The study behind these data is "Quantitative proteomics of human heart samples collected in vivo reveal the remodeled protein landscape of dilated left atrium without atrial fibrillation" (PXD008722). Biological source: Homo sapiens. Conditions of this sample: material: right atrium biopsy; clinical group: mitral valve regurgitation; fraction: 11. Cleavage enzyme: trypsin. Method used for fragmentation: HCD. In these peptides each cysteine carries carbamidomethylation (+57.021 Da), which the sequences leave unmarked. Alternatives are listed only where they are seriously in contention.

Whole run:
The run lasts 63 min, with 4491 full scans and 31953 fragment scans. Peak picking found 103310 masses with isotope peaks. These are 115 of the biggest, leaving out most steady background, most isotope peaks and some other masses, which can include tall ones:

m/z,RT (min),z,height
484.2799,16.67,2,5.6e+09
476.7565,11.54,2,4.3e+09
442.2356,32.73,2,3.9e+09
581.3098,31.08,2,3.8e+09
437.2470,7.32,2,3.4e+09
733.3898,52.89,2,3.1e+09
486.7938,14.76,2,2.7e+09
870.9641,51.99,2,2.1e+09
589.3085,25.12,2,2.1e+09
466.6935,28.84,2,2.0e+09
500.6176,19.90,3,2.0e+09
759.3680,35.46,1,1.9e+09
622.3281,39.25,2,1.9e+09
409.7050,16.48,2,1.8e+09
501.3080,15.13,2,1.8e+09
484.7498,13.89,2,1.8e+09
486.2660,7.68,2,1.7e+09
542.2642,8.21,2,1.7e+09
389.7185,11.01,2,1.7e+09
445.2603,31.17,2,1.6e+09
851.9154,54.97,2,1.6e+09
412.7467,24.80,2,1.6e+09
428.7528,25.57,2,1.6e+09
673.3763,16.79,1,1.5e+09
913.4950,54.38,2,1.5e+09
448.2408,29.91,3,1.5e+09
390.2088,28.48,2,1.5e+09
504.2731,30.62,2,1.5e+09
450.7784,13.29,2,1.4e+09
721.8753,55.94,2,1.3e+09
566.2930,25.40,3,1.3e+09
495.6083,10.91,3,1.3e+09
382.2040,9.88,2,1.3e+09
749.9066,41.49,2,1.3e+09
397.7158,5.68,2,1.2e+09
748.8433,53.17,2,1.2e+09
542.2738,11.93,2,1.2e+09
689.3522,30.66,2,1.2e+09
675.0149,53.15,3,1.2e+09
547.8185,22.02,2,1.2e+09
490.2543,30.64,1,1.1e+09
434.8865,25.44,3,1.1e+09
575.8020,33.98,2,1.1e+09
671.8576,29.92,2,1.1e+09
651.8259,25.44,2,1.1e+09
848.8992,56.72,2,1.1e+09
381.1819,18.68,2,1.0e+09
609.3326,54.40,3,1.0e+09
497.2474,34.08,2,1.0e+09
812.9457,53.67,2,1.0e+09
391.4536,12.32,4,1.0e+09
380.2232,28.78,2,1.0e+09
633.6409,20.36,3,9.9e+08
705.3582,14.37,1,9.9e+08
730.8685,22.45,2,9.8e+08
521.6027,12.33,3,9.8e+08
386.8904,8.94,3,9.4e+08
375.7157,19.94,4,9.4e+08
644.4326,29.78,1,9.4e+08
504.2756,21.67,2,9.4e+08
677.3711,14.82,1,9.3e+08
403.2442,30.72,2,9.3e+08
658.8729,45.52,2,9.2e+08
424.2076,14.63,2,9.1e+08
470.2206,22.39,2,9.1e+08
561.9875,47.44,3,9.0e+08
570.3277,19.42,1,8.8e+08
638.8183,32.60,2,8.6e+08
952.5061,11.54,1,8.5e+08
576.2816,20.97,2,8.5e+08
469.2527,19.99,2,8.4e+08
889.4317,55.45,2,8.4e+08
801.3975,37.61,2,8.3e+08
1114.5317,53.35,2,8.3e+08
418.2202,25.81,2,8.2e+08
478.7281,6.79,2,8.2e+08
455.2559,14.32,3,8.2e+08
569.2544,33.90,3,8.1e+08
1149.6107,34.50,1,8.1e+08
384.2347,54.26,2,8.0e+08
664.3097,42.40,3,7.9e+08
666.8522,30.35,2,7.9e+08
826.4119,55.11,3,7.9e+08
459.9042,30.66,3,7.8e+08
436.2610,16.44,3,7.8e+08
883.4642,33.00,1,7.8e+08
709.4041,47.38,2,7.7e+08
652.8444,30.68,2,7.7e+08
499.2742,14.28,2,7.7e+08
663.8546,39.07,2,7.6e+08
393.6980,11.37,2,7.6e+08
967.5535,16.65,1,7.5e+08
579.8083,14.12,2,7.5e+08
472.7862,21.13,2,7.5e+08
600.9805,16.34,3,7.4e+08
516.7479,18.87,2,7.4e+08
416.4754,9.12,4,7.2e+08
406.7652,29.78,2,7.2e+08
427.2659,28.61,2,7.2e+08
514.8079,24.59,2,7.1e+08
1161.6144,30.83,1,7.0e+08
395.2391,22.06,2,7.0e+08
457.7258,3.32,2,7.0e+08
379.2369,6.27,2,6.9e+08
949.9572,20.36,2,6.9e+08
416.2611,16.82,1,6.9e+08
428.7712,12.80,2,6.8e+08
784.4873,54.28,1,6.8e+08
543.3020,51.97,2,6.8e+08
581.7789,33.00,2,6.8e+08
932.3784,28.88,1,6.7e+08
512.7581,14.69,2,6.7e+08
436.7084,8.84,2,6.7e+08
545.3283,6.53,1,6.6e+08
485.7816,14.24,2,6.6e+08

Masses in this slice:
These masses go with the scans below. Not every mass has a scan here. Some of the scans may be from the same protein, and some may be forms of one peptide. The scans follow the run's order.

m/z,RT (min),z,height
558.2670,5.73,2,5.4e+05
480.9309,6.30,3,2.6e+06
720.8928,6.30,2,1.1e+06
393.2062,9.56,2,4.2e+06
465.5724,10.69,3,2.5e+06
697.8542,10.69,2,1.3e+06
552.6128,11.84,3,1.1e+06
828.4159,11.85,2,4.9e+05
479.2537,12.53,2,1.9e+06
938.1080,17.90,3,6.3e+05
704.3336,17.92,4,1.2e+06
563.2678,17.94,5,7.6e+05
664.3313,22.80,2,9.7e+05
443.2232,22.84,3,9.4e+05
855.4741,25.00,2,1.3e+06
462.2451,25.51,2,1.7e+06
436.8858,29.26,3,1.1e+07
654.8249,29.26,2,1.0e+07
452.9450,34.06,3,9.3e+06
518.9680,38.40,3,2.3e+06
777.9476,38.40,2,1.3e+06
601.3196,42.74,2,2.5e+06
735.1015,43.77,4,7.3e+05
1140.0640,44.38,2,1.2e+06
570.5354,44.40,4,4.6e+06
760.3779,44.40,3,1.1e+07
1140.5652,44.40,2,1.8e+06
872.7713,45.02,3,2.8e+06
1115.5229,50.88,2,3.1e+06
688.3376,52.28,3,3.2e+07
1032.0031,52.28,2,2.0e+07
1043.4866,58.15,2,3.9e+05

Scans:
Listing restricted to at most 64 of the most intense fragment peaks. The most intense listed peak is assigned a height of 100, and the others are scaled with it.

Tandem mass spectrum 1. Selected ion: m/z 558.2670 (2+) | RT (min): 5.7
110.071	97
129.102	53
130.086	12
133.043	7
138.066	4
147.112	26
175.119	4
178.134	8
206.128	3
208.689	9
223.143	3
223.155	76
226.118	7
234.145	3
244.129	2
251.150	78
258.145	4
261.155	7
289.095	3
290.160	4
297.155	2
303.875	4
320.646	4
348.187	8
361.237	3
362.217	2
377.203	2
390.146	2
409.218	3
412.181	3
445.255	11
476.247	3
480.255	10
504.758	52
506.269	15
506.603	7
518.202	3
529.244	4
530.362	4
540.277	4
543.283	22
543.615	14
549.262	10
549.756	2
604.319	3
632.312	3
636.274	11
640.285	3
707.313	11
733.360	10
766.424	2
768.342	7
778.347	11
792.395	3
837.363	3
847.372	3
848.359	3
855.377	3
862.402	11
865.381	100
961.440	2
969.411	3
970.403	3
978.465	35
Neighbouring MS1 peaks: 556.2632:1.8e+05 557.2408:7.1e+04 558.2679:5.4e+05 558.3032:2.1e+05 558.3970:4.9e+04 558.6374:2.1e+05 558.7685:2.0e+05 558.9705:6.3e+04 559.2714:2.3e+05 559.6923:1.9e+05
Candidate peptides:
* HLSAACQSNK 0.99
From: Ras-specific guanine nucleotide-releasing factor RalGPS2 (RALGPS2, Q86X27)
Fragment ions:
- y1+, 147.11
- y2+, 261.16
- y3+, 348.19
- y4+, 476.25
- y5+, 636.27
- y6+, 707.31
- y7+, 778.35
- y8+, 865.38
- y9+, 978.47
- b2+, 251.15
- b4+, 409.22
- b5+, 480.26
- b6+, 640.29
- b6++, 320.65
- b7+, 768.34
- b8+, 855.38
- b9+, 969.41
- y1-H2O+, 129.10
- y1-NH3+, 130.09
- y2-NH3+, 244.13
- y8-H2O+, 847.37
- y8-NH3+, 848.36
- y9-NH3+, 961.44
- b8-H2O+, 837.36
- a2+, 223.16
- prec-H2O++, 549.26
- prec-NH3++, 549.76
- internal CQ, 289.10
- internal SAAC, 390.15
- imm(H), 110.07
- imm(C(cam)), 133.04

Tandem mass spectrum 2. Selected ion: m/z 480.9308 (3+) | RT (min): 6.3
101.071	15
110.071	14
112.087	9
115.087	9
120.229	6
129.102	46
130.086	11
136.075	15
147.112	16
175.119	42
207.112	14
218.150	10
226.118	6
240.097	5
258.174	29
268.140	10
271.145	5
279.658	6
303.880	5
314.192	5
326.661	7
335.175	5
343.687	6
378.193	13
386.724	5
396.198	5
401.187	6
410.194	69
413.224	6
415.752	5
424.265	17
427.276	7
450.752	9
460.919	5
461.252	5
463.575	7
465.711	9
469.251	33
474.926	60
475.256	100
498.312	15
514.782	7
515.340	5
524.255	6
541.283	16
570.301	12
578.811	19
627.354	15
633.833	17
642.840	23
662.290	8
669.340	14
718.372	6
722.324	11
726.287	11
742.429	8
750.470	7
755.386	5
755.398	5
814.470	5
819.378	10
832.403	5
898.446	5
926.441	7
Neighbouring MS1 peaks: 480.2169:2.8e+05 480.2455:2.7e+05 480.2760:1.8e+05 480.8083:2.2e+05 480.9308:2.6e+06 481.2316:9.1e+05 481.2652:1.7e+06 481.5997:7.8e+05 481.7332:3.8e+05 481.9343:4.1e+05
Candidate peptides:
* QRQQQQEALRR 0.98
From: GRB10-interacting GYF protein 2 (GIGYF2, Q6Y7W6)
Fragment ions:
- y1+, 175.12
- y4+, 515.34
- y4++, 258.17
- y6++, 386.72
- y7++, 450.75
- y8++, 514.78
- y9++, 578.81
- b3+, 413.22
- b4+, 541.28
- b4++, 271.15
- b5+, 669.34
- b5++, 335.18
- b7+, 926.44
- b10++, 633.83
- y2-NH3+, 314.19
- y3-NH3+, 427.28
- y4-NH3+, 498.31
- y5-NH3+, 627.35
- y9-NH3++, 570.30
- b2-NH3+, 268.14
- b3-NH3+, 396.20
- b4-NH3+, 524.26
- b5-NH3++, 326.66
- a1+, 101.07
- a7+, 898.45
- prec-H2O+++, 474.93
- prec-NH3+++, 475.26
- imm(R-NH3), 112.09

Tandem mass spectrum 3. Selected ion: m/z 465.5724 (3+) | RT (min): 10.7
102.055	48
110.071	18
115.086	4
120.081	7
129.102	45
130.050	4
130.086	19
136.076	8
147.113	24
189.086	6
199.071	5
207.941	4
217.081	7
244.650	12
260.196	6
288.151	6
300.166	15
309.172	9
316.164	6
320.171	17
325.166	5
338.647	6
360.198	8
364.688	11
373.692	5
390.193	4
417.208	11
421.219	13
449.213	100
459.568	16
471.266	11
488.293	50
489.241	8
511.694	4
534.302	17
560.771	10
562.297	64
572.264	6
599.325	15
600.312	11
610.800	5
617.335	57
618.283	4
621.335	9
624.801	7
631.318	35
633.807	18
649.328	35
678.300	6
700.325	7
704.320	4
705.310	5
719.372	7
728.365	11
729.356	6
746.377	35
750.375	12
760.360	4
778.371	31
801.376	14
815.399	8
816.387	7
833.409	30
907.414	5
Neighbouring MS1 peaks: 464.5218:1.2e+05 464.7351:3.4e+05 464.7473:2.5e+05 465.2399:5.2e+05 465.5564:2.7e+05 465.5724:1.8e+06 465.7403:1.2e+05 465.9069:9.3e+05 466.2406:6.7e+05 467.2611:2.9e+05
Candidate peptides:
* RYELSEEGRQK 0.99
From: Inactive phospholipase C-like protein 1 (PLCL1, Q15111)
Fragment ions:
- y1+, 147.11
- y4+, 488.29
- y4++, 244.65
- y5+, 617.34
- y5++, 309.17
- y6+, 746.38
- y6++, 373.69
- y7+, 833.41
- y7++, 417.21
- b2+, 320.17
- b3+, 449.21
- b4+, 562.30
- b5+, 649.33
- b5++, 325.17
- b6+, 778.37
- b7+, 907.41
- b9++, 560.77
- b10++, 624.80
- y1-H2O+, 129.10
- y1-NH3+, 130.09
- y4-NH3+, 471.27
- y5-H2O+, 599.33
- y5-NH3+, 600.31
- y5-H2O++, 300.17
- y6-H2O+, 728.37
- y6-NH3+, 729.36
- y6-H2O++, 364.69
- y7-H2O+, 815.40
- y7-NH3+, 816.39
- y10-H2O++, 610.80
- b5-H2O+, 631.32
- b5-H2O++, 316.16
- b6-H2O+, 760.36
- a3+, 421.22
- a4+, 534.30
- a5+, 621.34
- a6+, 750.38
- prec-H2O+++, 459.57
- internal SE-CO, 189.09
- internal SE-H2O, 199.07
- internal SE, 217.08
- imm(E), 102.06
- imm(Y), 136.08

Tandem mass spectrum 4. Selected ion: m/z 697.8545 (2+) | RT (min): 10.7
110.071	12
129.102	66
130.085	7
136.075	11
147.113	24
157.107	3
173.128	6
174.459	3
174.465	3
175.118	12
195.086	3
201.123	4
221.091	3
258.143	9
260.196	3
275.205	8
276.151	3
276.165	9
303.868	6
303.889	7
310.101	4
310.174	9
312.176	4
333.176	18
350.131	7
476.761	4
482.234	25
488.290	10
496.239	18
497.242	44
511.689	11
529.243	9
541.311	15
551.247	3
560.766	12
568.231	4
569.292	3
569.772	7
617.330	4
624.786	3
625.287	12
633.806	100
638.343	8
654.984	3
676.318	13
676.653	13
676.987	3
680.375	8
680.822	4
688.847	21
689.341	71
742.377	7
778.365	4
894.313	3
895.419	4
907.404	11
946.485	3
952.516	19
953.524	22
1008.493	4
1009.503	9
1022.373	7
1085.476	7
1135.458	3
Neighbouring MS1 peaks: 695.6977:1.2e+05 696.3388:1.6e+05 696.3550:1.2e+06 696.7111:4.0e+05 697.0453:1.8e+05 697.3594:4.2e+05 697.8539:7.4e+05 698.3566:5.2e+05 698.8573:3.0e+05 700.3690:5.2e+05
The same neutral mass as scan 3, at another charge and at about the same time. Shared peaks include scan 3's b6+, b7+, b9++, y1+, y4+ and y5+.
Candidate peptides:
* RYELSEEGRQK 0.98
From: Inactive phospholipase C-like protein 1 (PLCL1, Q15111)
Fragment ions:
- y1+, 147.11
- y4+, 488.29
- y5+, 617.33
- y8+, 946.49
- b6+, 778.37
- b7+, 907.40
- b9++, 560.77
- y1-H2O+, 129.10
- y1-NH3+, 130.09
- y2-NH3+, 258.14
- prec-H2O++, 688.85
- imm(Y), 136.08

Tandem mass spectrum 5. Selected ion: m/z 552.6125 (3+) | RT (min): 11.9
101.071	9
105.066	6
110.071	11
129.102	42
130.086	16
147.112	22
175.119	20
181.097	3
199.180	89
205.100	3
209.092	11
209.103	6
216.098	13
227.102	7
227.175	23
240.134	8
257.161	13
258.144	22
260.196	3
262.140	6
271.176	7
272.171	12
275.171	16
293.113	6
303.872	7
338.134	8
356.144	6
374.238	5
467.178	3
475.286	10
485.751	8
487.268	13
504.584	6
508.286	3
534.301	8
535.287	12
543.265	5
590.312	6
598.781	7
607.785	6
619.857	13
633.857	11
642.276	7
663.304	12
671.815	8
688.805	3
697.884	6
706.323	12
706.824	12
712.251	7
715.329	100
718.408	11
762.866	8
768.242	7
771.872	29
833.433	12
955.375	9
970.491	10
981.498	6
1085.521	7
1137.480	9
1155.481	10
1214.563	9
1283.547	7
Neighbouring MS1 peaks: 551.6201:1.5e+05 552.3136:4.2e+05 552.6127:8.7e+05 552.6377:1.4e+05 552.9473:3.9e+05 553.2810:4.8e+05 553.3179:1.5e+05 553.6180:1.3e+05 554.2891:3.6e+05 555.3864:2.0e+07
Candidate peptides:
* LLSQEDHDKDTVQK 0.99
From: Ankyrin repeat domain-containing protein 27 (ANKRD27, Q96NW4)
Fragment ions:
- y1+, 147.11
- y2+, 275.17
- y3+, 374.24
- y4+, 475.29
- y5+, 590.31
- y6+, 718.41
- y7+, 833.43
- y8+, 970.49
- y8++, 485.75
- y9+, 1085.52
- y9++, 543.27
- y10+, 1214.56
- y10++, 607.79
- y11++, 671.82
- y12++, 715.33
- y13++, 771.87
- b2+, 227.18
- y1-H2O+, 129.10
- y1-NH3+, 130.09
- y2-H2O+, 257.16
- y2-NH3+, 258.14
- y10-H2O++, 598.78
- y11-NH3++, 663.30
- y12-H2O++, 706.32
- y12-NH3++, 706.82
- y13-H2O++, 762.87
- a2+, 199.18
- internal SQ, 216.10
- imm(Q), 101.07
- imm(H), 110.07

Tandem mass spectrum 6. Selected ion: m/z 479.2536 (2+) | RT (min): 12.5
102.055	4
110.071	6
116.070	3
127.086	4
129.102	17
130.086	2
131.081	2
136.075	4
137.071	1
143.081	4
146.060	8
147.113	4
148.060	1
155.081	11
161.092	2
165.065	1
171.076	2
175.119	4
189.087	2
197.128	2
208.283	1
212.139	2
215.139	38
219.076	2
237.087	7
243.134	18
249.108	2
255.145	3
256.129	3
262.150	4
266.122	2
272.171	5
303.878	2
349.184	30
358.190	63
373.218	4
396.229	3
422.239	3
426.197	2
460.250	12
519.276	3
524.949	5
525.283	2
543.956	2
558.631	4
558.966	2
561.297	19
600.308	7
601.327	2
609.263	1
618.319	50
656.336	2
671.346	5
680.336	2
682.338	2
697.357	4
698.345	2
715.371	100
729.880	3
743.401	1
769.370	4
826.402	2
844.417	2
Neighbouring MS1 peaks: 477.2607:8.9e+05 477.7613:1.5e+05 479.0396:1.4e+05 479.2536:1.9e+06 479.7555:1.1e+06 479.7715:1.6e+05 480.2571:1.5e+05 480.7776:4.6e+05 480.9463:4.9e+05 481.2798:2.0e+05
Candidate peptides:
* IEPGTSTPR 0.99
From: Ras-specific guanine nucleotide-releasing factor RalGPS2 (RALGPS2, Q86X27)
Fragment ions:
- y1+, 175.12
- y2+, 272.17
- y3+, 373.22
- y4+, 460.25
- y5+, 561.30
- y6+, 618.32
- y7+, 715.37
- y7++, 358.19
- y8+, 844.42
- b2+, 243.13
- y2-NH3+, 255.15
- y6-H2O+, 600.31
- y7-H2O+, 697.36
- y7-NH3+, 698.35
- y7-H2O++, 349.18
- y8-H2O+, 826.40
- a2+, 215.14
- internal PG-CO, 127.09
- internal PG, 155.08
- internal TS-CO, 161.09
- internal TS-H2O, 171.08
- internal TS, 189.09
- internal PGT, 256.13
- imm(E), 102.06

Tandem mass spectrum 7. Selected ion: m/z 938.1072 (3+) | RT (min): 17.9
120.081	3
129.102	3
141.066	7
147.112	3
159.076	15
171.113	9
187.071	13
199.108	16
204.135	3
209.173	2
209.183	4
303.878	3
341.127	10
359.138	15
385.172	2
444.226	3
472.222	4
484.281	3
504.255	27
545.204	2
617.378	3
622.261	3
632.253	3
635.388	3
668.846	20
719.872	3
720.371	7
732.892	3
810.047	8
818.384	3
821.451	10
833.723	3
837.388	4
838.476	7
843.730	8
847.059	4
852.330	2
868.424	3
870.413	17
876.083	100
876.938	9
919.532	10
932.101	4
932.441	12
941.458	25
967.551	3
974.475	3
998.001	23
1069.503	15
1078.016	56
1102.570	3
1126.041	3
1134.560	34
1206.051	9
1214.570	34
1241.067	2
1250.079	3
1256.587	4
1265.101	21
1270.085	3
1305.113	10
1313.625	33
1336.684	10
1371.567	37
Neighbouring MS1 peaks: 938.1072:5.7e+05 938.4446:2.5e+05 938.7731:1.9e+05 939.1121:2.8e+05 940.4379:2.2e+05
Candidate peptides:
* GEPTCLCIEQCKPHKRPVCGSNGK 0.99
From: Follistatin-related protein 1 (FSTL1, Q12841)
Fragment ions:
- y1+, 147.11
- y2+, 204.14
- y6+, 622.26
- y8+, 818.38
- y9+, 974.48
- y10+, 1102.57
- y12+, 1336.68
- y12++, 668.85
- y13++, 732.89
- y15++, 876.94
- y16++, 941.46
- y17++, 998.00
- y18++, 1078.02
- y19++, 1134.56
- y20++, 1214.57
- y21++, 1265.10
- y21+++, 843.73
- y22++, 1313.63
- y22+++, 876.08
- b2+, 187.07
- b4+, 385.17
- b5+, 545.20
- y1-H2O+, 129.10
- y5-H2O+, 444.23
- y15-NH3++, 868.42
- y18-NH3++, 1069.50
- y19-NH3++, 1126.04
- y20-NH3++, 1206.05
- y21-NH3++, 1256.59
- a2+, 159.08
- prec-H2O+++, 932.10
- prec-NH3+++, 932.44
- internal PT-CO, 171.11
- internal PT, 199.11
- internal PTC-H2O, 341.13
- internal PTC, 359.14
- internal PTCL, 472.22
- internal PTCLC, 632.25

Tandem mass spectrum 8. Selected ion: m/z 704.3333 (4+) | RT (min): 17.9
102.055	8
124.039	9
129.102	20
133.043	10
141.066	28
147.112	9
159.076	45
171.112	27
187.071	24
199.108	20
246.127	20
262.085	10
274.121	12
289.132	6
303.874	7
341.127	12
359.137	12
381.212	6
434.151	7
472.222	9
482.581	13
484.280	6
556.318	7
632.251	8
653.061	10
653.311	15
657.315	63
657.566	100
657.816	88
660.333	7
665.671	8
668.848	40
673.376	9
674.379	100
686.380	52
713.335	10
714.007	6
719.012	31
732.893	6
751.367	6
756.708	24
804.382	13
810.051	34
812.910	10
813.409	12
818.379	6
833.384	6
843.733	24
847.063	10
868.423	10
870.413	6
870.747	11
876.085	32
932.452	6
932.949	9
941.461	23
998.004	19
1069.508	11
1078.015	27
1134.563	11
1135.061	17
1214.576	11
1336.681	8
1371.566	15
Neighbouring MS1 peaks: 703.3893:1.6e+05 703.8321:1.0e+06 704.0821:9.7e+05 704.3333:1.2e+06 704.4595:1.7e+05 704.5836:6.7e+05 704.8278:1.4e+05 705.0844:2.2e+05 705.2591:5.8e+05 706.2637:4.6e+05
Candidate peptides:
* GEPTCLCIEQCKPHKRPVCGSNGK via the M+2 peak 0.99
From: Follistatin-related protein 1 (FSTL1, Q12841)
Fragment ions:
- y1+, 147.11
- y8+, 818.38
- y12+, 1336.68
- y12++, 668.85
- y13++, 732.89
- y14++, 812.91
- y16++, 941.46
- y17++, 998.00
- y17+++, 665.67
- y18++, 1078.02
- y18+++, 719.01
- y19++, 1134.56
- y19+++, 756.71
- y20++, 1214.58
- y20+++, 810.05
- y21+++, 843.73
- y22+++, 876.09
- y22++++, 657.32
- b2+, 187.07
- y1-H2O+, 129.10
- y12-NH3++, 660.33
- y15-NH3++, 868.42
- y16-H2O++, 932.45
- y16-NH3++, 932.95
- y18-NH3++, 1069.51
- a2+, 159.08
- internal PTC-H2O, 341.13
- internal PTC, 359.14
- internal CLC, 434.15
- internal PTCL, 472.22
- internal PTCLC, 632.25
- imm(E), 102.06
- imm(C(cam)), 133.04
- y22++++ M+1, 657.57
- y22++++ M+2, 657.82
- y14++ M+1, 813.41
- y19++ M+1, 1135.06

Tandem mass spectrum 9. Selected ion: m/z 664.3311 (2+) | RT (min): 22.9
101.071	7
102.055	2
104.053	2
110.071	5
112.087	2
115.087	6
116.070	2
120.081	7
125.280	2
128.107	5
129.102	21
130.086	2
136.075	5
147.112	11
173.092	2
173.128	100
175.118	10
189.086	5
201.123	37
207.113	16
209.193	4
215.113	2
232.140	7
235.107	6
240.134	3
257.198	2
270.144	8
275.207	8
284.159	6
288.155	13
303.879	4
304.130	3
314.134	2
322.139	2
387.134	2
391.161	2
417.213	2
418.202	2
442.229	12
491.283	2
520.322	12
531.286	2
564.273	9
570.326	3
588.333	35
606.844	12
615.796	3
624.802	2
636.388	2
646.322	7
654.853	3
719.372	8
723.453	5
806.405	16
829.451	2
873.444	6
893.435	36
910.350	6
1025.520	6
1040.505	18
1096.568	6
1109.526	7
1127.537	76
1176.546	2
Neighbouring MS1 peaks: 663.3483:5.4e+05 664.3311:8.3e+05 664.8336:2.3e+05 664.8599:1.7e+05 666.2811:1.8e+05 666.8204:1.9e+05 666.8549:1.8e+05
Candidate peptides:
* TVSFSSMPSEKK 0.99
From: Inactive phospholipase C-like protein 1 (PLCL1, Q15111)
Fragment ions:
- y1+, 147.11
- y2+, 275.21
- y4+, 491.28
- y5+, 588.33
- y6+, 719.37
- y7+, 806.41
- y8+, 893.44
- y9+, 1040.51
- y10+, 1127.54
- y10++, 564.27
- b2+, 201.12
- b3+, 288.16
- y1-H2O+, 129.10
- y1-NH3+, 130.09
- y2-H2O+, 257.20
- y5-H2O+, 570.33
- y10-H2O+, 1109.53
- b3-H2O+, 270.14
- b4-H2O+, 417.21
- a2+, 173.13
- internal SF-CO, 207.11
- internal SF, 235.11
- internal SFS-H2O, 304.13
- internal PSE, 314.13
- internal SFS, 322.14
- internal PSEK, 442.23
- imm(E), 102.06
- imm(M), 104.05
- imm(F), 120.08
Probable second peptide in the scan: DLNRGQIIGEGR, charge 2, m/z 664.36; its peaks: y1+ 175.12, y2+ 232.14, y4+ 418.20, y5+ 531.29, y8+ 829.45, b10+ 1096.57

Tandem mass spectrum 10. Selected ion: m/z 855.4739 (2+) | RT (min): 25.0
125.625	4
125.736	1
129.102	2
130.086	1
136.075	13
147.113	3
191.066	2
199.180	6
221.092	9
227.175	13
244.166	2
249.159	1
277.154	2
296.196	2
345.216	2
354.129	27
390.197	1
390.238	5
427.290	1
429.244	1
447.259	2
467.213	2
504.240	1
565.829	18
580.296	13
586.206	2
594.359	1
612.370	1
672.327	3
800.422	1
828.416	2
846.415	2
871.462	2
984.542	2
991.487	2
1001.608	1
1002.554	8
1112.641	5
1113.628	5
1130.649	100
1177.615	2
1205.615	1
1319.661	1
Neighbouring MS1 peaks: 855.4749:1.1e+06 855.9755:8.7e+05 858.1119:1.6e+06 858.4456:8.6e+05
Candidate peptides: unassigned

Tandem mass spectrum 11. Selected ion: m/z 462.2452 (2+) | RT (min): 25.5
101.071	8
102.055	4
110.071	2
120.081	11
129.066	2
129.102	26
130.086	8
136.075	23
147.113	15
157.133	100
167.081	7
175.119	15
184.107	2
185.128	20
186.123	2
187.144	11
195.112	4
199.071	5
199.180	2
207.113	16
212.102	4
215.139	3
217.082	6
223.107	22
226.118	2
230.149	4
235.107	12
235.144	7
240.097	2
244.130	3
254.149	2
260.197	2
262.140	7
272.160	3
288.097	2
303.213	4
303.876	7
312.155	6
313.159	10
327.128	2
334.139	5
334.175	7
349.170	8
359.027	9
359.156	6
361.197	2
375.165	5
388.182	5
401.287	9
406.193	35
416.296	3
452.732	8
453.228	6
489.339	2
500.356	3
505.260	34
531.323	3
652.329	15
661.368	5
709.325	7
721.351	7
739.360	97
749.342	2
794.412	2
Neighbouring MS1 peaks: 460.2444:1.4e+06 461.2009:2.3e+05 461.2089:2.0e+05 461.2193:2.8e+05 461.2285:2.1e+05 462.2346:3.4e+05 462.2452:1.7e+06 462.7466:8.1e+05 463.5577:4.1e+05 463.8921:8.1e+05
Candidate peptides:
* AISFVGSN[Deamidated]K 0.99
From: Methylmalonate-semialdehyde/malonate-semialdehyde dehydrogenase [acylating], mitochondrial (ALDH6A1, Q02252)
Fragment ions:
- y1+, 147.11
- y2+, 262.14
- y3+, 349.17
- y4+, 406.19
- y5+, 505.26
- y6+, 652.33
- y7+, 739.36
- b2+, 185.13
- b3+, 272.16
- y1-H2O+, 129.10
- y1-NH3+, 130.09
- y4-H2O+, 388.18
- y5-H2O++, 244.13
- y7-H2O+, 721.35
- b3-H2O+, 254.15
- a2+, 157.13
- internal SF-CO, 207.11
- internal SF, 235.11
- internal SFV, 334.18
- internal VGSN[Deamidated], 359.16
- imm(F), 120.08

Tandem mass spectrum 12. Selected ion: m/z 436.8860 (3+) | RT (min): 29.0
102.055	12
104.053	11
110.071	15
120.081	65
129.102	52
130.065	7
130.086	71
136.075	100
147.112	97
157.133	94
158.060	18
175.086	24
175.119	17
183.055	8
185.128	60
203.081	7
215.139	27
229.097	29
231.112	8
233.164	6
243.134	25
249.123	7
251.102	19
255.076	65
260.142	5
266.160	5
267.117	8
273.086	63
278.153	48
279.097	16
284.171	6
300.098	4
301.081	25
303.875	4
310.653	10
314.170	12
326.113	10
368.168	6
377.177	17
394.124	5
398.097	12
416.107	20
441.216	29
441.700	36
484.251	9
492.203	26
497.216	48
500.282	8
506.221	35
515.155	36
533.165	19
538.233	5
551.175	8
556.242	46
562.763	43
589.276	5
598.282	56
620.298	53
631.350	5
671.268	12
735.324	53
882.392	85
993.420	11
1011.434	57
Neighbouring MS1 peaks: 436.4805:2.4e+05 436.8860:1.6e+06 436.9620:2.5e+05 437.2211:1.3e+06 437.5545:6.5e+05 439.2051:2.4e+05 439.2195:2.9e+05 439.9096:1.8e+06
Candidate peptides:
* IALEFDKDRSD 0.99
From: Serine beta-lactamase-like protein LACTB, mitochondrial (LACTB, P83111)
Fragment ions:
- y3+, 377.18
- y4+, 492.20
- y5+, 620.30
- y5++, 310.65
- y6+, 735.32
- y6++, 368.17
- y7+, 882.39
- y7++, 441.70
- y8+, 1011.43
- y8++, 506.22
- y9++, 562.76
- y10++, 598.28
- b2+, 185.13
- y8-H2O+, 993.42
- y8-H2O++, 497.22
- y10-H2O++, 589.28
- a2+, 157.13
- internal LE-CO, 215.14
- internal LE, 243.13
- internal ALE, 314.17
- imm(E), 102.06
- imm(F), 120.08

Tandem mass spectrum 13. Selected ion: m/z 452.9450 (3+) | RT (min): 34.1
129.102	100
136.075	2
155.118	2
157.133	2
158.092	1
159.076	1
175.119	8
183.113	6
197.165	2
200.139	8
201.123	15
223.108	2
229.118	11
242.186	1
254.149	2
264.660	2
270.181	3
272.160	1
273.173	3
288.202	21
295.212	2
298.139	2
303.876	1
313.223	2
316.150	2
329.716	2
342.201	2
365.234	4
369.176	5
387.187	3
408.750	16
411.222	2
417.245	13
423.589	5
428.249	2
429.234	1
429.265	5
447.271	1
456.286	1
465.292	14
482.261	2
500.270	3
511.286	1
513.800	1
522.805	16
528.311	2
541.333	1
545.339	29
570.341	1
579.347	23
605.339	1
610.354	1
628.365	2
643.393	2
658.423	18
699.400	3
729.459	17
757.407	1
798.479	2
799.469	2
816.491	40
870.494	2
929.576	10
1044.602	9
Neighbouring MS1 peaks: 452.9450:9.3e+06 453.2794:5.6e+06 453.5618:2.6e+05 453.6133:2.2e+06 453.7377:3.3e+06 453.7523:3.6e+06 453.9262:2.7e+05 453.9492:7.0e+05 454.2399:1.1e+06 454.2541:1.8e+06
Candidate peptides:
* AKLDISAIKEIR 0.99
From: Inactive phospholipase C-like protein 1 (PLCL1, Q15111)
Fragment ions:
- y1+, 175.12
- y2+, 288.20
- y3+, 417.25
- y4+, 545.34
- y4++, 273.17
- y5+, 658.42
- y5++, 329.72
- y6+, 729.46
- y6++, 365.23
- y7+, 816.49
- y7++, 408.75
- y8+, 929.58
- y8++, 465.29
- y9+, 1044.60
- y9++, 522.81
- y10++, 579.35
- y11++, 643.39
- y11+++, 429.27
- b2+, 200.14
- b3+, 313.22
- b4+, 428.25
- b5+, 541.33
- b6+, 628.37
- b7+, 699.40
- y1-NH3+, 158.09
- y4-NH3+, 528.31
- y4-NH3++, 264.66
- y7-H2O+, 798.48
- y7-NH3+, 799.47
- y8-H2O++, 456.29
- y9-H2O++, 513.80
- y10-H2O++, 570.34
- b2-NH3+, 183.11
- b3-H2O+, 295.21
- b4-NH3+, 411.22
- b6-H2O+, 610.35
- prec-NH3+++, 447.27
- internal SA, 159.08
- internal IS, 201.12
- internal LD, 229.12
- internal KL, 242.19
- internal ISA-H2O, 254.15
- internal ISA, 272.16
- internal DIS-H2O, 298.14
- internal DIS, 316.15
- internal LDI, 342.20
- internal DISA, 387.19
- internal LDIS, 429.23

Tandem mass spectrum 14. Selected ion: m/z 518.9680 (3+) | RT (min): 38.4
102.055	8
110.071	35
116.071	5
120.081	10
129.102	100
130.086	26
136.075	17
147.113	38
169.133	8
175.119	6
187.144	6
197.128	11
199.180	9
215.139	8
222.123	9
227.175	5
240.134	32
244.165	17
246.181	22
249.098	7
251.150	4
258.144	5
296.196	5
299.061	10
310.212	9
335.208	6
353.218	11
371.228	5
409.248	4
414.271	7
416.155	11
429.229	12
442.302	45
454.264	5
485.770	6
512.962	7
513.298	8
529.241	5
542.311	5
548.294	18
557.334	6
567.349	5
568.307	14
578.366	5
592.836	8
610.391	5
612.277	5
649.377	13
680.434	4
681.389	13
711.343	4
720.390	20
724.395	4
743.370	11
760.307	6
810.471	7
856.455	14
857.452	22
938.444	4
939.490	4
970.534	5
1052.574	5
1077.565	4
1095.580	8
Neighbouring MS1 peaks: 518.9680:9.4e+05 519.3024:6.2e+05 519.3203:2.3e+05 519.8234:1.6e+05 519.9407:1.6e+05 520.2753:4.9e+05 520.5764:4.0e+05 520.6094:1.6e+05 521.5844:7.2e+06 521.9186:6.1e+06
Candidate peptides:
* EKLTLLHYDPVVK 0.99
From: Large ribosomal subunit protein bL33m (MRPL33, O75394)
Fragment ions:
- y1+, 147.11
- y2+, 246.18
- y4+, 442.30
- y5+, 557.33
- y6+, 720.39
- y7+, 857.45
- y7++, 429.23
- y8+, 970.53
- y8++, 485.77
- y9++, 542.31
- y10++, 592.84
- y11++, 649.38
- b2+, 258.14
- b3+, 371.23
- y1-H2O+, 129.10
- y1-NH3+, 130.09
- b2-H2O+, 240.13
- b3-H2O+, 353.22
- b4-H2O+, 454.26
- b5-H2O+, 567.35
- b6-H2O+, 680.43
- b7-H2O++, 409.25
- b9-H2O+, 1095.58
- b9-H2O++, 548.29
- a1+, 102.06
- prec-H2O+++, 512.96
- internal PV-CO, 169.13
- internal LT-CO, 187.14
- internal PV, 197.13
- internal LL-CO, 199.18
- internal LT, 215.14
- internal LL, 227.18
- internal LH, 251.15
- internal PVV, 296.20
- internal HYD, 416.16
- internal LHYD, 529.24
- imm(H), 110.07
- imm(Y), 136.08
- prec-H2O+++ M+1, 513.30

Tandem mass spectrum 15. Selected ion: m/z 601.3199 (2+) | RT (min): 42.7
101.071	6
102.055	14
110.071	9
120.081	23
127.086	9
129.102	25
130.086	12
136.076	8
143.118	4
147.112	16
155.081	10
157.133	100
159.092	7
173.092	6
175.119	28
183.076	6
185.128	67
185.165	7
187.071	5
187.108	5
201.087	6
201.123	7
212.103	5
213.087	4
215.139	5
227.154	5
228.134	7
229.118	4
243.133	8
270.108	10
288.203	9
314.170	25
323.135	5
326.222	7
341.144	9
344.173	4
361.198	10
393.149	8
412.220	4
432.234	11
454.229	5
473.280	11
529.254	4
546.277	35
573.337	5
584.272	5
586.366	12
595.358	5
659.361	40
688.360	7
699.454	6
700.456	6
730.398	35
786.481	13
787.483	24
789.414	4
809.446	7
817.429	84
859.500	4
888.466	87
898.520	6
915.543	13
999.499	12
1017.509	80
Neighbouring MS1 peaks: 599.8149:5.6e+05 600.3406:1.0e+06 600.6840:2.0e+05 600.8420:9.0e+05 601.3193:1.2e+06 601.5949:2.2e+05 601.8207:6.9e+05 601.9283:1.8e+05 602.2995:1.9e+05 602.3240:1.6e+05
Candidate peptides:
* ALQ[Deamidated]ASALNAWR 0.99
From: Fructose-bisphosphate aldolase C (ALDOC, P09972)
Fragment ions:
- y1+, 175.12
- y2+, 361.20
- y3+, 432.23
- y4+, 546.28
- y5+, 659.36
- y6+, 730.40
- y7+, 817.43
- y8+, 888.47
- y9+, 1017.51
- b2+, 185.13
- b3+, 314.17
- y2-NH3+, 344.17
- y4-NH3+, 529.25
- y9-H2O+, 999.50
- b5-H2O+, 454.23
- a2+, 157.13
- internal Q[Deamidated]A-CO, 173.09
- internal Q[Deamidated]A, 201.09
- internal LQ[Deamidated]-CO, 215.14
- internal LN, 228.13
- internal LQ[Deamidated], 243.13
- imm(W), 159.09

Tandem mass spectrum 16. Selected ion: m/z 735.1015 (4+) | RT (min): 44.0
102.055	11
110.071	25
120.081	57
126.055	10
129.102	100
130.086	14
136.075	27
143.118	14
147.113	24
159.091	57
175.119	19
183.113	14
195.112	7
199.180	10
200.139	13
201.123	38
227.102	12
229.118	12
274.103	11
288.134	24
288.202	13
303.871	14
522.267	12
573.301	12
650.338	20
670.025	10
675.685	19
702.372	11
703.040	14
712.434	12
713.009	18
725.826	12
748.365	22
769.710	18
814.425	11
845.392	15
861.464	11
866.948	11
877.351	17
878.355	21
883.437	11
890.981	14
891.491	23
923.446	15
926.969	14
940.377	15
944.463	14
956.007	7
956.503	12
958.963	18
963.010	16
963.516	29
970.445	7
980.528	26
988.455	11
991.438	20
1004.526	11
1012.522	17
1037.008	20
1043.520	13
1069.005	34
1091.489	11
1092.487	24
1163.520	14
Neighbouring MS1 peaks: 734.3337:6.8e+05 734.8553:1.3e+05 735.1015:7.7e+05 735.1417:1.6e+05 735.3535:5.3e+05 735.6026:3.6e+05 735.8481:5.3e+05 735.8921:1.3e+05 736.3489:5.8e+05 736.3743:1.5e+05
Candidate peptides:
* EVWSEGLGYADVENRVPCKPETVM[Oxidation]R 0.90
From: Serine beta-lactamase-like protein LACTB, mitochondrial (LACTB, P83111)
Fragment ions:
- y1+, 175.12
- y4+, 522.27
- y6+, 748.37
- y15++, 923.45
- y16++, 958.96
- y18++, 1069.01
- y18+++, 713.01
- y20+++, 769.71
- b2+, 229.12
- b10+, 1092.49
- y16-CH4SO++, 926.97
- y18-CH4SO++, 1037.01
- a1+, 102.06
- a2+, 201.12
- internal SEG, 274.10
- imm(Y), 136.08
- imm(W), 159.09

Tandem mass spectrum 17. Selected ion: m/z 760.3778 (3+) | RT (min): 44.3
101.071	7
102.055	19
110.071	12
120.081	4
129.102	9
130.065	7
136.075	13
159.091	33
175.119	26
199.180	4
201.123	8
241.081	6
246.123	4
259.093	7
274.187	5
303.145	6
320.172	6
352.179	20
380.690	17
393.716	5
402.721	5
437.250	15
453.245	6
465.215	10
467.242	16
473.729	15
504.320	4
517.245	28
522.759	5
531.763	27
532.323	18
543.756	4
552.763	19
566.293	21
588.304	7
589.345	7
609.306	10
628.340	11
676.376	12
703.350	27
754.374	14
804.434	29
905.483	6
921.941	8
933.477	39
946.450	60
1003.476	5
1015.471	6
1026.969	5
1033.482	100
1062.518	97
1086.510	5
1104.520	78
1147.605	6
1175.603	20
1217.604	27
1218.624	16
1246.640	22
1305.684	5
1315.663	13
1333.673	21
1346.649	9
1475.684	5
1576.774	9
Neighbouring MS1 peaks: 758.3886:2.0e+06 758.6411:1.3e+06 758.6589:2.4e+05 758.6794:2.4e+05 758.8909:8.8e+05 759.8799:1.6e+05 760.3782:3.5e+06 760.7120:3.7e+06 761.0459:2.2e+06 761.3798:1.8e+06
Candidate peptides:
* YRLVGSQEELASWGHEYVR 0.99
From: 26S proteasome non-ATPase regulatory subunit 2 (PSMD2, Q13200)
Fragment ions:
- y1+, 175.12
- y2+, 274.19
- y3+, 437.25
- y4+, 566.29
- y5+, 703.35
- y5++, 352.18
- y6++, 380.69
- y7+, 946.45
- y7++, 473.73
- y8+, 1033.48
- y8++, 517.25
- y9+, 1104.52
- y9++, 552.76
- y10+, 1217.60
- y10++, 609.31
- y11+, 1346.65
- y12+, 1475.68
- b2+, 320.17
- b4+, 532.32
- b5+, 589.35
- b6+, 676.38
- b7+, 804.43
- b7++, 402.72
- b8+, 933.48
- b8++, 467.24
- b9+, 1062.52
- b9++, 531.76
- b10+, 1175.60
- b10++, 588.30
- b11+, 1246.64
- b12+, 1333.67
- b14+, 1576.77
- b16++, 921.94
- b17++, 1003.48
- y7-NH3++, 465.22
- y8-H2O+, 1015.47
- y9-H2O+, 1086.51
- y9-H2O++, 543.76
- b2-NH3+, 303.15
- b7-H2O++, 393.72
- b9-H2O++, 522.76
- b12-H2O+, 1315.66
- a8+, 905.48
- a10+, 1147.61
- a12+, 1305.68
- prec-H2O+++, 754.37
- internal EE-H2O, 241.08
- internal EE, 259.09
- imm(Q), 101.07
- imm(E), 102.06
- imm(H), 110.07
- imm(Y), 136.08
- imm(W), 159.09

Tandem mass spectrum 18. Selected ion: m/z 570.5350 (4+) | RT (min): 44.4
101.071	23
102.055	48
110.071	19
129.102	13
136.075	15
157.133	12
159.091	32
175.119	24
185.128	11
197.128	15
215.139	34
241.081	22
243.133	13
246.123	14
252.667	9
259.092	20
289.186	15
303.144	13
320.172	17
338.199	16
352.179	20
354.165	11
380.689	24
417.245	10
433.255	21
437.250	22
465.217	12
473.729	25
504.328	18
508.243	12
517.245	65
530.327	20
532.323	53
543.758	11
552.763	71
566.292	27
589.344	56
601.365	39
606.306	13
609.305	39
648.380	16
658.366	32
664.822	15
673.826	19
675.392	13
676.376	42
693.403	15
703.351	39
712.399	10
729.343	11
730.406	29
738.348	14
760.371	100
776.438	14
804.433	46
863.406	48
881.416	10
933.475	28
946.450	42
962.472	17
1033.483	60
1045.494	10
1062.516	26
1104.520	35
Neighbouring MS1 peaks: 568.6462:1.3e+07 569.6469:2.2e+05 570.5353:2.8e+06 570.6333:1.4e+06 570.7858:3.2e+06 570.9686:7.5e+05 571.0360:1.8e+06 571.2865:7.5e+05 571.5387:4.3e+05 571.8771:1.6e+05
The same neutral mass as scan 17, in a different charge state and at about the same time. Shared peaks include that scan's y6++, y7+, y7++, y8+, y8++, y9+, y9++ and y10++.
Candidate peptides:
* YRLVGSQEELASWGHEYVR 0.99
From: 26S proteasome non-ATPase regulatory subunit 2 (PSMD2, Q13200)
Fragment ions:
- y1+, 175.12
- y3+, 437.25
- y4+, 566.29
- y5+, 703.35
- y5++, 352.18
- y6+, 760.37
- y6++, 380.69
- y7+, 946.45
- y7++, 473.73
- y8+, 1033.48
- y8++, 517.25
- y9+, 1104.52
- y9++, 552.76
- y10++, 609.31
- y11++, 673.83
- y12++, 738.35
- b2+, 320.17
- b3+, 433.26
- b4+, 532.32
- b5+, 589.34
- b6+, 676.38
- b7+, 804.43
- b8+, 933.48
- b9+, 1062.52
- y7-NH3++, 465.22
- y8-H2O++, 508.24
- y9-H2O++, 543.76
- y11-H2O++, 664.82
- y12-H2O++, 729.34
- b2-NH3+, 303.14
- b6-H2O+, 658.37
- b9-NH3+, 1045.49
- a4+, 504.33
- a6+, 648.38
- a7+, 776.44
- internal LA-CO, 157.13
- internal LA, 185.13
- internal EL-CO, 215.14
- internal EE-H2O, 241.08
- internal EL, 243.13
- internal EE, 259.09
- imm(Q), 101.07
- imm(E), 102.06
- imm(H), 110.07
- imm(Y), 136.08
- imm(W), 159.09

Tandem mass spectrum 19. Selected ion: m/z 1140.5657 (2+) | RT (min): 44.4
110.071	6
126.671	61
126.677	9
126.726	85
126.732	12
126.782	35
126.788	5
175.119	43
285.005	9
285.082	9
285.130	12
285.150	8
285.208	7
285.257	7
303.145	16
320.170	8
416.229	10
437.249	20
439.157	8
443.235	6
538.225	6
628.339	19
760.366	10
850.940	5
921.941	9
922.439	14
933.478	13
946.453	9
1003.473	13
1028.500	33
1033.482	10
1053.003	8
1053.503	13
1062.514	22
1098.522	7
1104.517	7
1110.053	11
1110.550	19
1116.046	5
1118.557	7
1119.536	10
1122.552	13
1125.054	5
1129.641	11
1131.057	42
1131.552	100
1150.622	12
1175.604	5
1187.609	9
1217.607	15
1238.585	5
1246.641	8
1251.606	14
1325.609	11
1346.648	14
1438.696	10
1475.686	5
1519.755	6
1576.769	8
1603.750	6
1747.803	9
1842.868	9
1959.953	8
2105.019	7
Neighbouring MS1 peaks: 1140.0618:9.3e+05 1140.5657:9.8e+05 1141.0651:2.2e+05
Candidate peptides:
* YRLVGSQEELASWGHEYVR via the M+1 peak 0.99
From: 26S proteasome non-ATPase regulatory subunit 2 (PSMD2, Q13200)
Fragment ions:
- y1+, 175.12
- y3+, 437.25
- y6+, 760.37
- y7+, 946.45
- y8+, 1033.48
- y9+, 1104.52
- y10+, 1217.61
- y11+, 1346.65
- y12+, 1475.69
- y13+, 1603.75
- y15+, 1747.80
- y17+, 1959.95
- b2+, 320.17
- b8+, 933.48
- b9+, 1062.51
- b10+, 1175.60
- b11+, 1246.64
- b13+, 1519.76
- b14+, 1576.77
- b16+, 1842.87
- b16++, 921.94
- b17++, 1003.47
- b18+, 2105.02
- b18++, 1053.00
- b2-NH3+, 303.15
- b3-NH3+, 416.23
- prec-H2O++, 1131.06
- prec-NH3++, 1131.55
- imm(H), 110.07
- b16++ M+1, 922.44
- b18++ M+1, 1053.50

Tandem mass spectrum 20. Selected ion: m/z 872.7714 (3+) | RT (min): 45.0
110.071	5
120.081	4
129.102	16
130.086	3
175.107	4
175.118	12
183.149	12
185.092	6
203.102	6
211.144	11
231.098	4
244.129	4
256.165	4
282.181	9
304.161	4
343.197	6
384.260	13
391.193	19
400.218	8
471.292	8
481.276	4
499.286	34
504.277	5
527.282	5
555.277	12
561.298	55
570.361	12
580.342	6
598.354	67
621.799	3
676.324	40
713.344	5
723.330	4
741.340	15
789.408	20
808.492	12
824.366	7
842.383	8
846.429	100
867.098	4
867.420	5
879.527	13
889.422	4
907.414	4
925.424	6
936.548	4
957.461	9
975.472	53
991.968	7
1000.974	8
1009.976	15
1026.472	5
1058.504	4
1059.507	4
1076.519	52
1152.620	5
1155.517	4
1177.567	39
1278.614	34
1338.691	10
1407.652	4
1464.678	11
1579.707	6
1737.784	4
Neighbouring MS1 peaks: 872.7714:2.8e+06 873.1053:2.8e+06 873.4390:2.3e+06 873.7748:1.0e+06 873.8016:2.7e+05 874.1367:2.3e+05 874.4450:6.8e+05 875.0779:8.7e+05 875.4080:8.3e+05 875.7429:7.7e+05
Candidate peptides:
* VDKGVVPLAGTDGETTTQ[Deamidated]GLDGLSER 0.99
From: Fructose-bisphosphate aldolase C (ALDOC, P09972)
Fragment ions:
- y1+, 175.12
- y2+, 304.16
- y3+, 391.19
- y4+, 504.28
- y5+, 561.30
- y6+, 676.32
- y7+, 789.41
- y8+, 846.43
- y9+, 975.47
- y10+, 1076.52
- y11+, 1177.57
- y12+, 1278.61
- y13+, 1407.65
- y14+, 1464.68
- y15+, 1579.71
- y17+, 1737.78
- y20++, 1009.98
- y21++, 1059.51
- b3+, 343.20
- b4+, 400.22
- b5+, 499.29
- b6+, 598.35
- b8+, 808.49
- b9+, 879.53
- b10+, 936.55
- b12+, 1152.62
- b14+, 1338.69
- y4-NH3++, 244.13
- y9-H2O+, 957.46
- y10-H2O+, 1058.50
- y20-H2O++, 1000.97
- b5-H2O+, 481.28
- b6-H2O+, 580.34
- a5+, 471.29
- a6+, 570.36
- prec-NH3+++, 867.10
- internal TT-CO, 175.11
- internal PL-CO, 183.15
- internal TT-H2O, 185.09
- internal TT, 203.10
- internal PL, 211.14
- internal ET, 231.10
- internal GVV, 256.17
- internal PLA, 282.18
- internal KGVV, 384.26
- internal PLAGTD, 555.28

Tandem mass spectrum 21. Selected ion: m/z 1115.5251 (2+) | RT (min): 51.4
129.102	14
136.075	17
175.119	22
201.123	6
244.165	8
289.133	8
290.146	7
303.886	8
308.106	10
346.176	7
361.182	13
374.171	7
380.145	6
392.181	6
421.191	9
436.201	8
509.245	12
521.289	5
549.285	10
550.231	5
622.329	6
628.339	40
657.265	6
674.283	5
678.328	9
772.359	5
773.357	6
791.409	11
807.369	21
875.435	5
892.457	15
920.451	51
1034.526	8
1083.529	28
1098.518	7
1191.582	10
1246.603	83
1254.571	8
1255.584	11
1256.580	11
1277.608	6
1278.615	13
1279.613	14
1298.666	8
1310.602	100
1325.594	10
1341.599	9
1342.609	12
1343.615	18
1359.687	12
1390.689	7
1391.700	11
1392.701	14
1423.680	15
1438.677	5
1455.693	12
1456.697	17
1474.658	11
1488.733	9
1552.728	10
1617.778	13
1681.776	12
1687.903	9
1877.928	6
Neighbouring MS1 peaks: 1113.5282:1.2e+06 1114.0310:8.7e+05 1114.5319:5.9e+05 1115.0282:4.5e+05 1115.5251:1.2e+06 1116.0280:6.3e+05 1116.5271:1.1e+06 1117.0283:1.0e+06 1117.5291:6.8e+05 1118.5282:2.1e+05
Candidate peptides:
* KCFIEEIPDETM[Oxidation]VIGNYR 0.99
From: Transmembrane emp24 domain-containing protein 9 (TMED9, Q9BVK6)
Fragment ions:
- y1+, 175.12
- y4+, 509.25
- y5+, 622.33
- y9+, 1098.52
- y11+, 1310.60
- y12+, 1423.68
- y13+, 1552.73
- y14+, 1681.78
- b2+, 289.13
- b3+, 436.20
- b4+, 549.29
- b5+, 678.33
- b6+, 807.37
- b7+, 920.45
- y9-CH4SO+, 1034.53
- y11-CH4SO+, 1246.60
- y12-CH4SO+, 1359.69
- y13-CH4SO+, 1488.73
- y14-CH4SO+, 1617.78
- y16-CH4SO+, 1877.93
- a4+, 521.29
- a7+, 892.46
- prec-CH4SO++, 1083.53
- internal CFI, 421.19
- internal CFIE, 550.23
- imm(Y), 136.08

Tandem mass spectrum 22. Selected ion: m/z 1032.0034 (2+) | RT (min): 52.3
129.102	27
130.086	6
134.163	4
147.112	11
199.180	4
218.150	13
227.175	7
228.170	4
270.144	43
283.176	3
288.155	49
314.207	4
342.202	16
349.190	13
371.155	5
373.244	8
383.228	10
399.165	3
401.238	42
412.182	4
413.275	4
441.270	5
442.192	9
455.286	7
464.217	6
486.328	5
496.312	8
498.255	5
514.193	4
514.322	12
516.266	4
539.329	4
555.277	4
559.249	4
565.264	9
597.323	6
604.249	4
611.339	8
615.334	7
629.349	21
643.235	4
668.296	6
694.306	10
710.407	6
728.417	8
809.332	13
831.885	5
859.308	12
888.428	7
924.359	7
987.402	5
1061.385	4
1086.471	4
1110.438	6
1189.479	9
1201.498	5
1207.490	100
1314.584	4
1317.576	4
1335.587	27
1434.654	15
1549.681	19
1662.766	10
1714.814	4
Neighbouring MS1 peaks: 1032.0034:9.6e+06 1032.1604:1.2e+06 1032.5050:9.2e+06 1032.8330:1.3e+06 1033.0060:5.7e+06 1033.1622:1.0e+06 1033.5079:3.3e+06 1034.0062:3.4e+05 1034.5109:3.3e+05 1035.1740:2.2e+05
Candidate peptides:
* SSILLDVKPWDDETDMAK 0.99
From: Elongation factor 1-beta (EEF1B2, P24534)
Fragment ions:
- y1+, 147.11
- y2+, 218.15
- y3+, 349.19
- y4+, 464.22
- y5+, 565.26
- y6+, 694.31
- y7+, 809.33
- y8+, 924.36
- y9+, 1110.44
- y10+, 1207.49
- y10++, 604.25
- y11+, 1335.59
- y11++, 668.30
- y12+, 1434.65
- y13+, 1549.68
- y14+, 1662.77
- y14++, 831.89
- y15++, 888.43
- b3+, 288.16
- b4+, 401.24
- b5+, 514.32
- b6+, 629.35
- b7+, 728.42
- b15+, 1714.81
- y1-H2O+, 129.10
- y1-NH3+, 130.09
- y10-H2O+, 1189.48
- y11-H2O+, 1317.58
- b3-H2O+, 270.14
- b4-H2O+, 383.23
- b5-H2O+, 496.31
- b6-H2O+, 611.34
- b7-H2O+, 710.41
- a4+, 373.24
- a5+, 486.33
- internal IL-CO, 199.18
- internal IL, 227.18
- internal VK, 228.17
- internal SIL, 314.21
- internal LLD, 342.20
- internal PWD, 399.17
- internal LLDV, 441.27
- internal ILLD, 455.29
- internal PWDD, 514.19
- internal PWDDE, 643.24

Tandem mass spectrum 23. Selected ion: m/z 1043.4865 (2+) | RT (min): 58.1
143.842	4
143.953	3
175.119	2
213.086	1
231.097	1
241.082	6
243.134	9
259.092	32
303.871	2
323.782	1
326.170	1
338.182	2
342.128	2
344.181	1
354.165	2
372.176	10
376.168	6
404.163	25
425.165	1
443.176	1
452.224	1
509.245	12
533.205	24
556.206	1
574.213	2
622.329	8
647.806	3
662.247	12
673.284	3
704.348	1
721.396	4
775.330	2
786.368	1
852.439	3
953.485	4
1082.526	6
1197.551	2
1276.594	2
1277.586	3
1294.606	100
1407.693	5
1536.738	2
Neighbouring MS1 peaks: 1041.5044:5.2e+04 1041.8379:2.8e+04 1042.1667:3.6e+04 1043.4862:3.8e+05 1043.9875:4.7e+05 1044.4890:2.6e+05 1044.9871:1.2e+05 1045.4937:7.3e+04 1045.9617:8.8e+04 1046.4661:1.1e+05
Against scan 21, this peptide measures about 144.08 Da lighter. The peaks in common include that scan's y1+, y4+ and y5+.
Candidate peptides:
* CFIEEIPDETMVIGNYR 0.99
From: Transmembrane emp24 domain-containing protein 9 (TMED9, Q9BVK6) (or a close relative)
Fragment ions:
- y1+, 175.12
- y2+, 338.18
- y3+, 452.22
- y4+, 509.25
- y5+, 622.33
- y6+, 721.40
- y7+, 852.44
- y8+, 953.49
- y9+, 1082.53
- y10+, 1197.55
- y11+, 1294.61
- y11++, 647.81
- y12+, 1407.69
- y12++, 704.35
- y13+, 1536.74
- y11-H2O+, 1276.59
- y11-NH3+, 1277.59
- internal PD, 213.09
- internal ET, 231.10
- internal EE-H2O, 241.08
- internal IE, 243.13
- internal EE, 259.09
- internal IPD, 326.17
- internal PDE, 342.13
- internal IEE-H2O, 354.17
- internal IEE, 372.18
- internal PDET, 443.18
- internal PDETM, 574.21
- internal PDETMV, 673.28

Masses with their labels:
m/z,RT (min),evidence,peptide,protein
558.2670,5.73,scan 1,HLSAACQSNK,RALGPS2
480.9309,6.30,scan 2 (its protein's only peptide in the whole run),QRQQQQEALRR,GIGYF2 (rests on one peptide)
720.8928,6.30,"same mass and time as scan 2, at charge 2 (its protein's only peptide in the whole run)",QRQQQQEALRR,GIGYF2 (rests on one peptide)
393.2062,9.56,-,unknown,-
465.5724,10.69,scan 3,RYELSEEGRQK,PLCL1
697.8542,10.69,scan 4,RYELSEEGRQK,PLCL1
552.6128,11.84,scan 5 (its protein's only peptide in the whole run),LLSQEDHDKDTVQK,ANKRD27 (rests on one peptide)
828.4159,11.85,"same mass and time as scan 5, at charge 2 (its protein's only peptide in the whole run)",LLSQEDHDKDTVQK,ANKRD27 (rests on one peptide)
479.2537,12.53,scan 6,IEPGTSTPR,RALGPS2
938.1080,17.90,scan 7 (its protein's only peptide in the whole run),GEPTCLCIEQCKPHKRPVCGSNGK,FSTL1 (rests on one peptide)
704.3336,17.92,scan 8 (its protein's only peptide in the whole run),GEPTCLCIEQCKPHKRPVCGSNGK via the M+2 peak,FSTL1 (rests on one peptide)
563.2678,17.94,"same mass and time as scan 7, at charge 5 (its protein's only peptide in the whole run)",GEPTCLCIEQCKPHKRPVCGSNGK,FSTL1 (rests on one peptide)
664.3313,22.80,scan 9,TVSFSSMPSEKK,PLCL1
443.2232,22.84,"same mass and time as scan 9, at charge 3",TVSFSSMPSEKK,PLCL1
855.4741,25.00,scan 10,unknown,-
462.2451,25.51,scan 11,AISFVGSN[Deamidated]K,ALDH6A1
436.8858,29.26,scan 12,IALEFDKDRSD,LACTB
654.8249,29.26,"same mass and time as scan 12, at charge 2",IALEFDKDRSD,LACTB
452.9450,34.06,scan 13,AKLDISAIKEIR,PLCL1
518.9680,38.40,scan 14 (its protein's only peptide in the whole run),EKLTLLHYDPVVK,MRPL33 (rests on one peptide)
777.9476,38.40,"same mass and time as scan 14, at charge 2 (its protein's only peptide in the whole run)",EKLTLLHYDPVVK,MRPL33 (rests on one peptide)
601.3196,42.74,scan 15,ALQ[Deamidated]ASALNAWR,ALDOC
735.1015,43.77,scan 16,EVWSEGLGYADVENRVPCKPETVM[Oxidation]R,LACTB
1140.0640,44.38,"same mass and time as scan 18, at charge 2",YRLVGSQEELASWGHEYVR,PSMD2
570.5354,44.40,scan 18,YRLVGSQEELASWGHEYVR,PSMD2
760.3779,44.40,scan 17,YRLVGSQEELASWGHEYVR,PSMD2
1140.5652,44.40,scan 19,YRLVGSQEELASWGHEYVR via the M+1 peak,PSMD2
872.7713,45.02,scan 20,VDKGVVPLAGTDGETTTQ[Deamidated]GLDGLSER,ALDOC
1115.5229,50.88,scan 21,KCFIEEIPDETM[Oxidation]VIGNYR,TMED9
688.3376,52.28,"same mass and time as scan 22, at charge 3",SSILLDVKPWDDETDMAK,EEF1B2
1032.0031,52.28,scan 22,SSILLDVKPWDDETDMAK,EEF1B2
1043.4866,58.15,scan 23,CFIEEIPDETMVIGNYR,TMED9 (or a close relative)

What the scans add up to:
- Scans 1 and 6: 2 peptides of Ras-specific guanine nucleotide-releasing factor RalGPS2 (RALGPS2, Q86X27). These scans cover residues 284-292 and 563-572 of its 583 residues.
- Scans 3, 4, 9 and 13: 3 peptides of Inactive phospholipase C-like protein 1 (PLCL1, Q15111). These scans cover residues 93-104, 156-167 and 359-369 of its 1095 residues.
- Scans 12 and 16: 2 peptides of Serine beta-lactamase-like protein LACTB, mitochondrial (LACTB, P83111). These scans cover residues 137-161 and 537-547 of its 547 residues.
- Scans 15 and 20: 2 peptides of Fructose-bisphosphate aldolase C (ALDOC, P09972). These scans cover residues 109-134 and 305-315 of its 364 residues.
- Scans 21 and 23: 2 peptides of Transmembrane emp24 domain-containing protein 9 (TMED9, Q9BVK6). These scans cover residues 48-65 of its 235 residues. 1 of the peptides could also come from a close relative.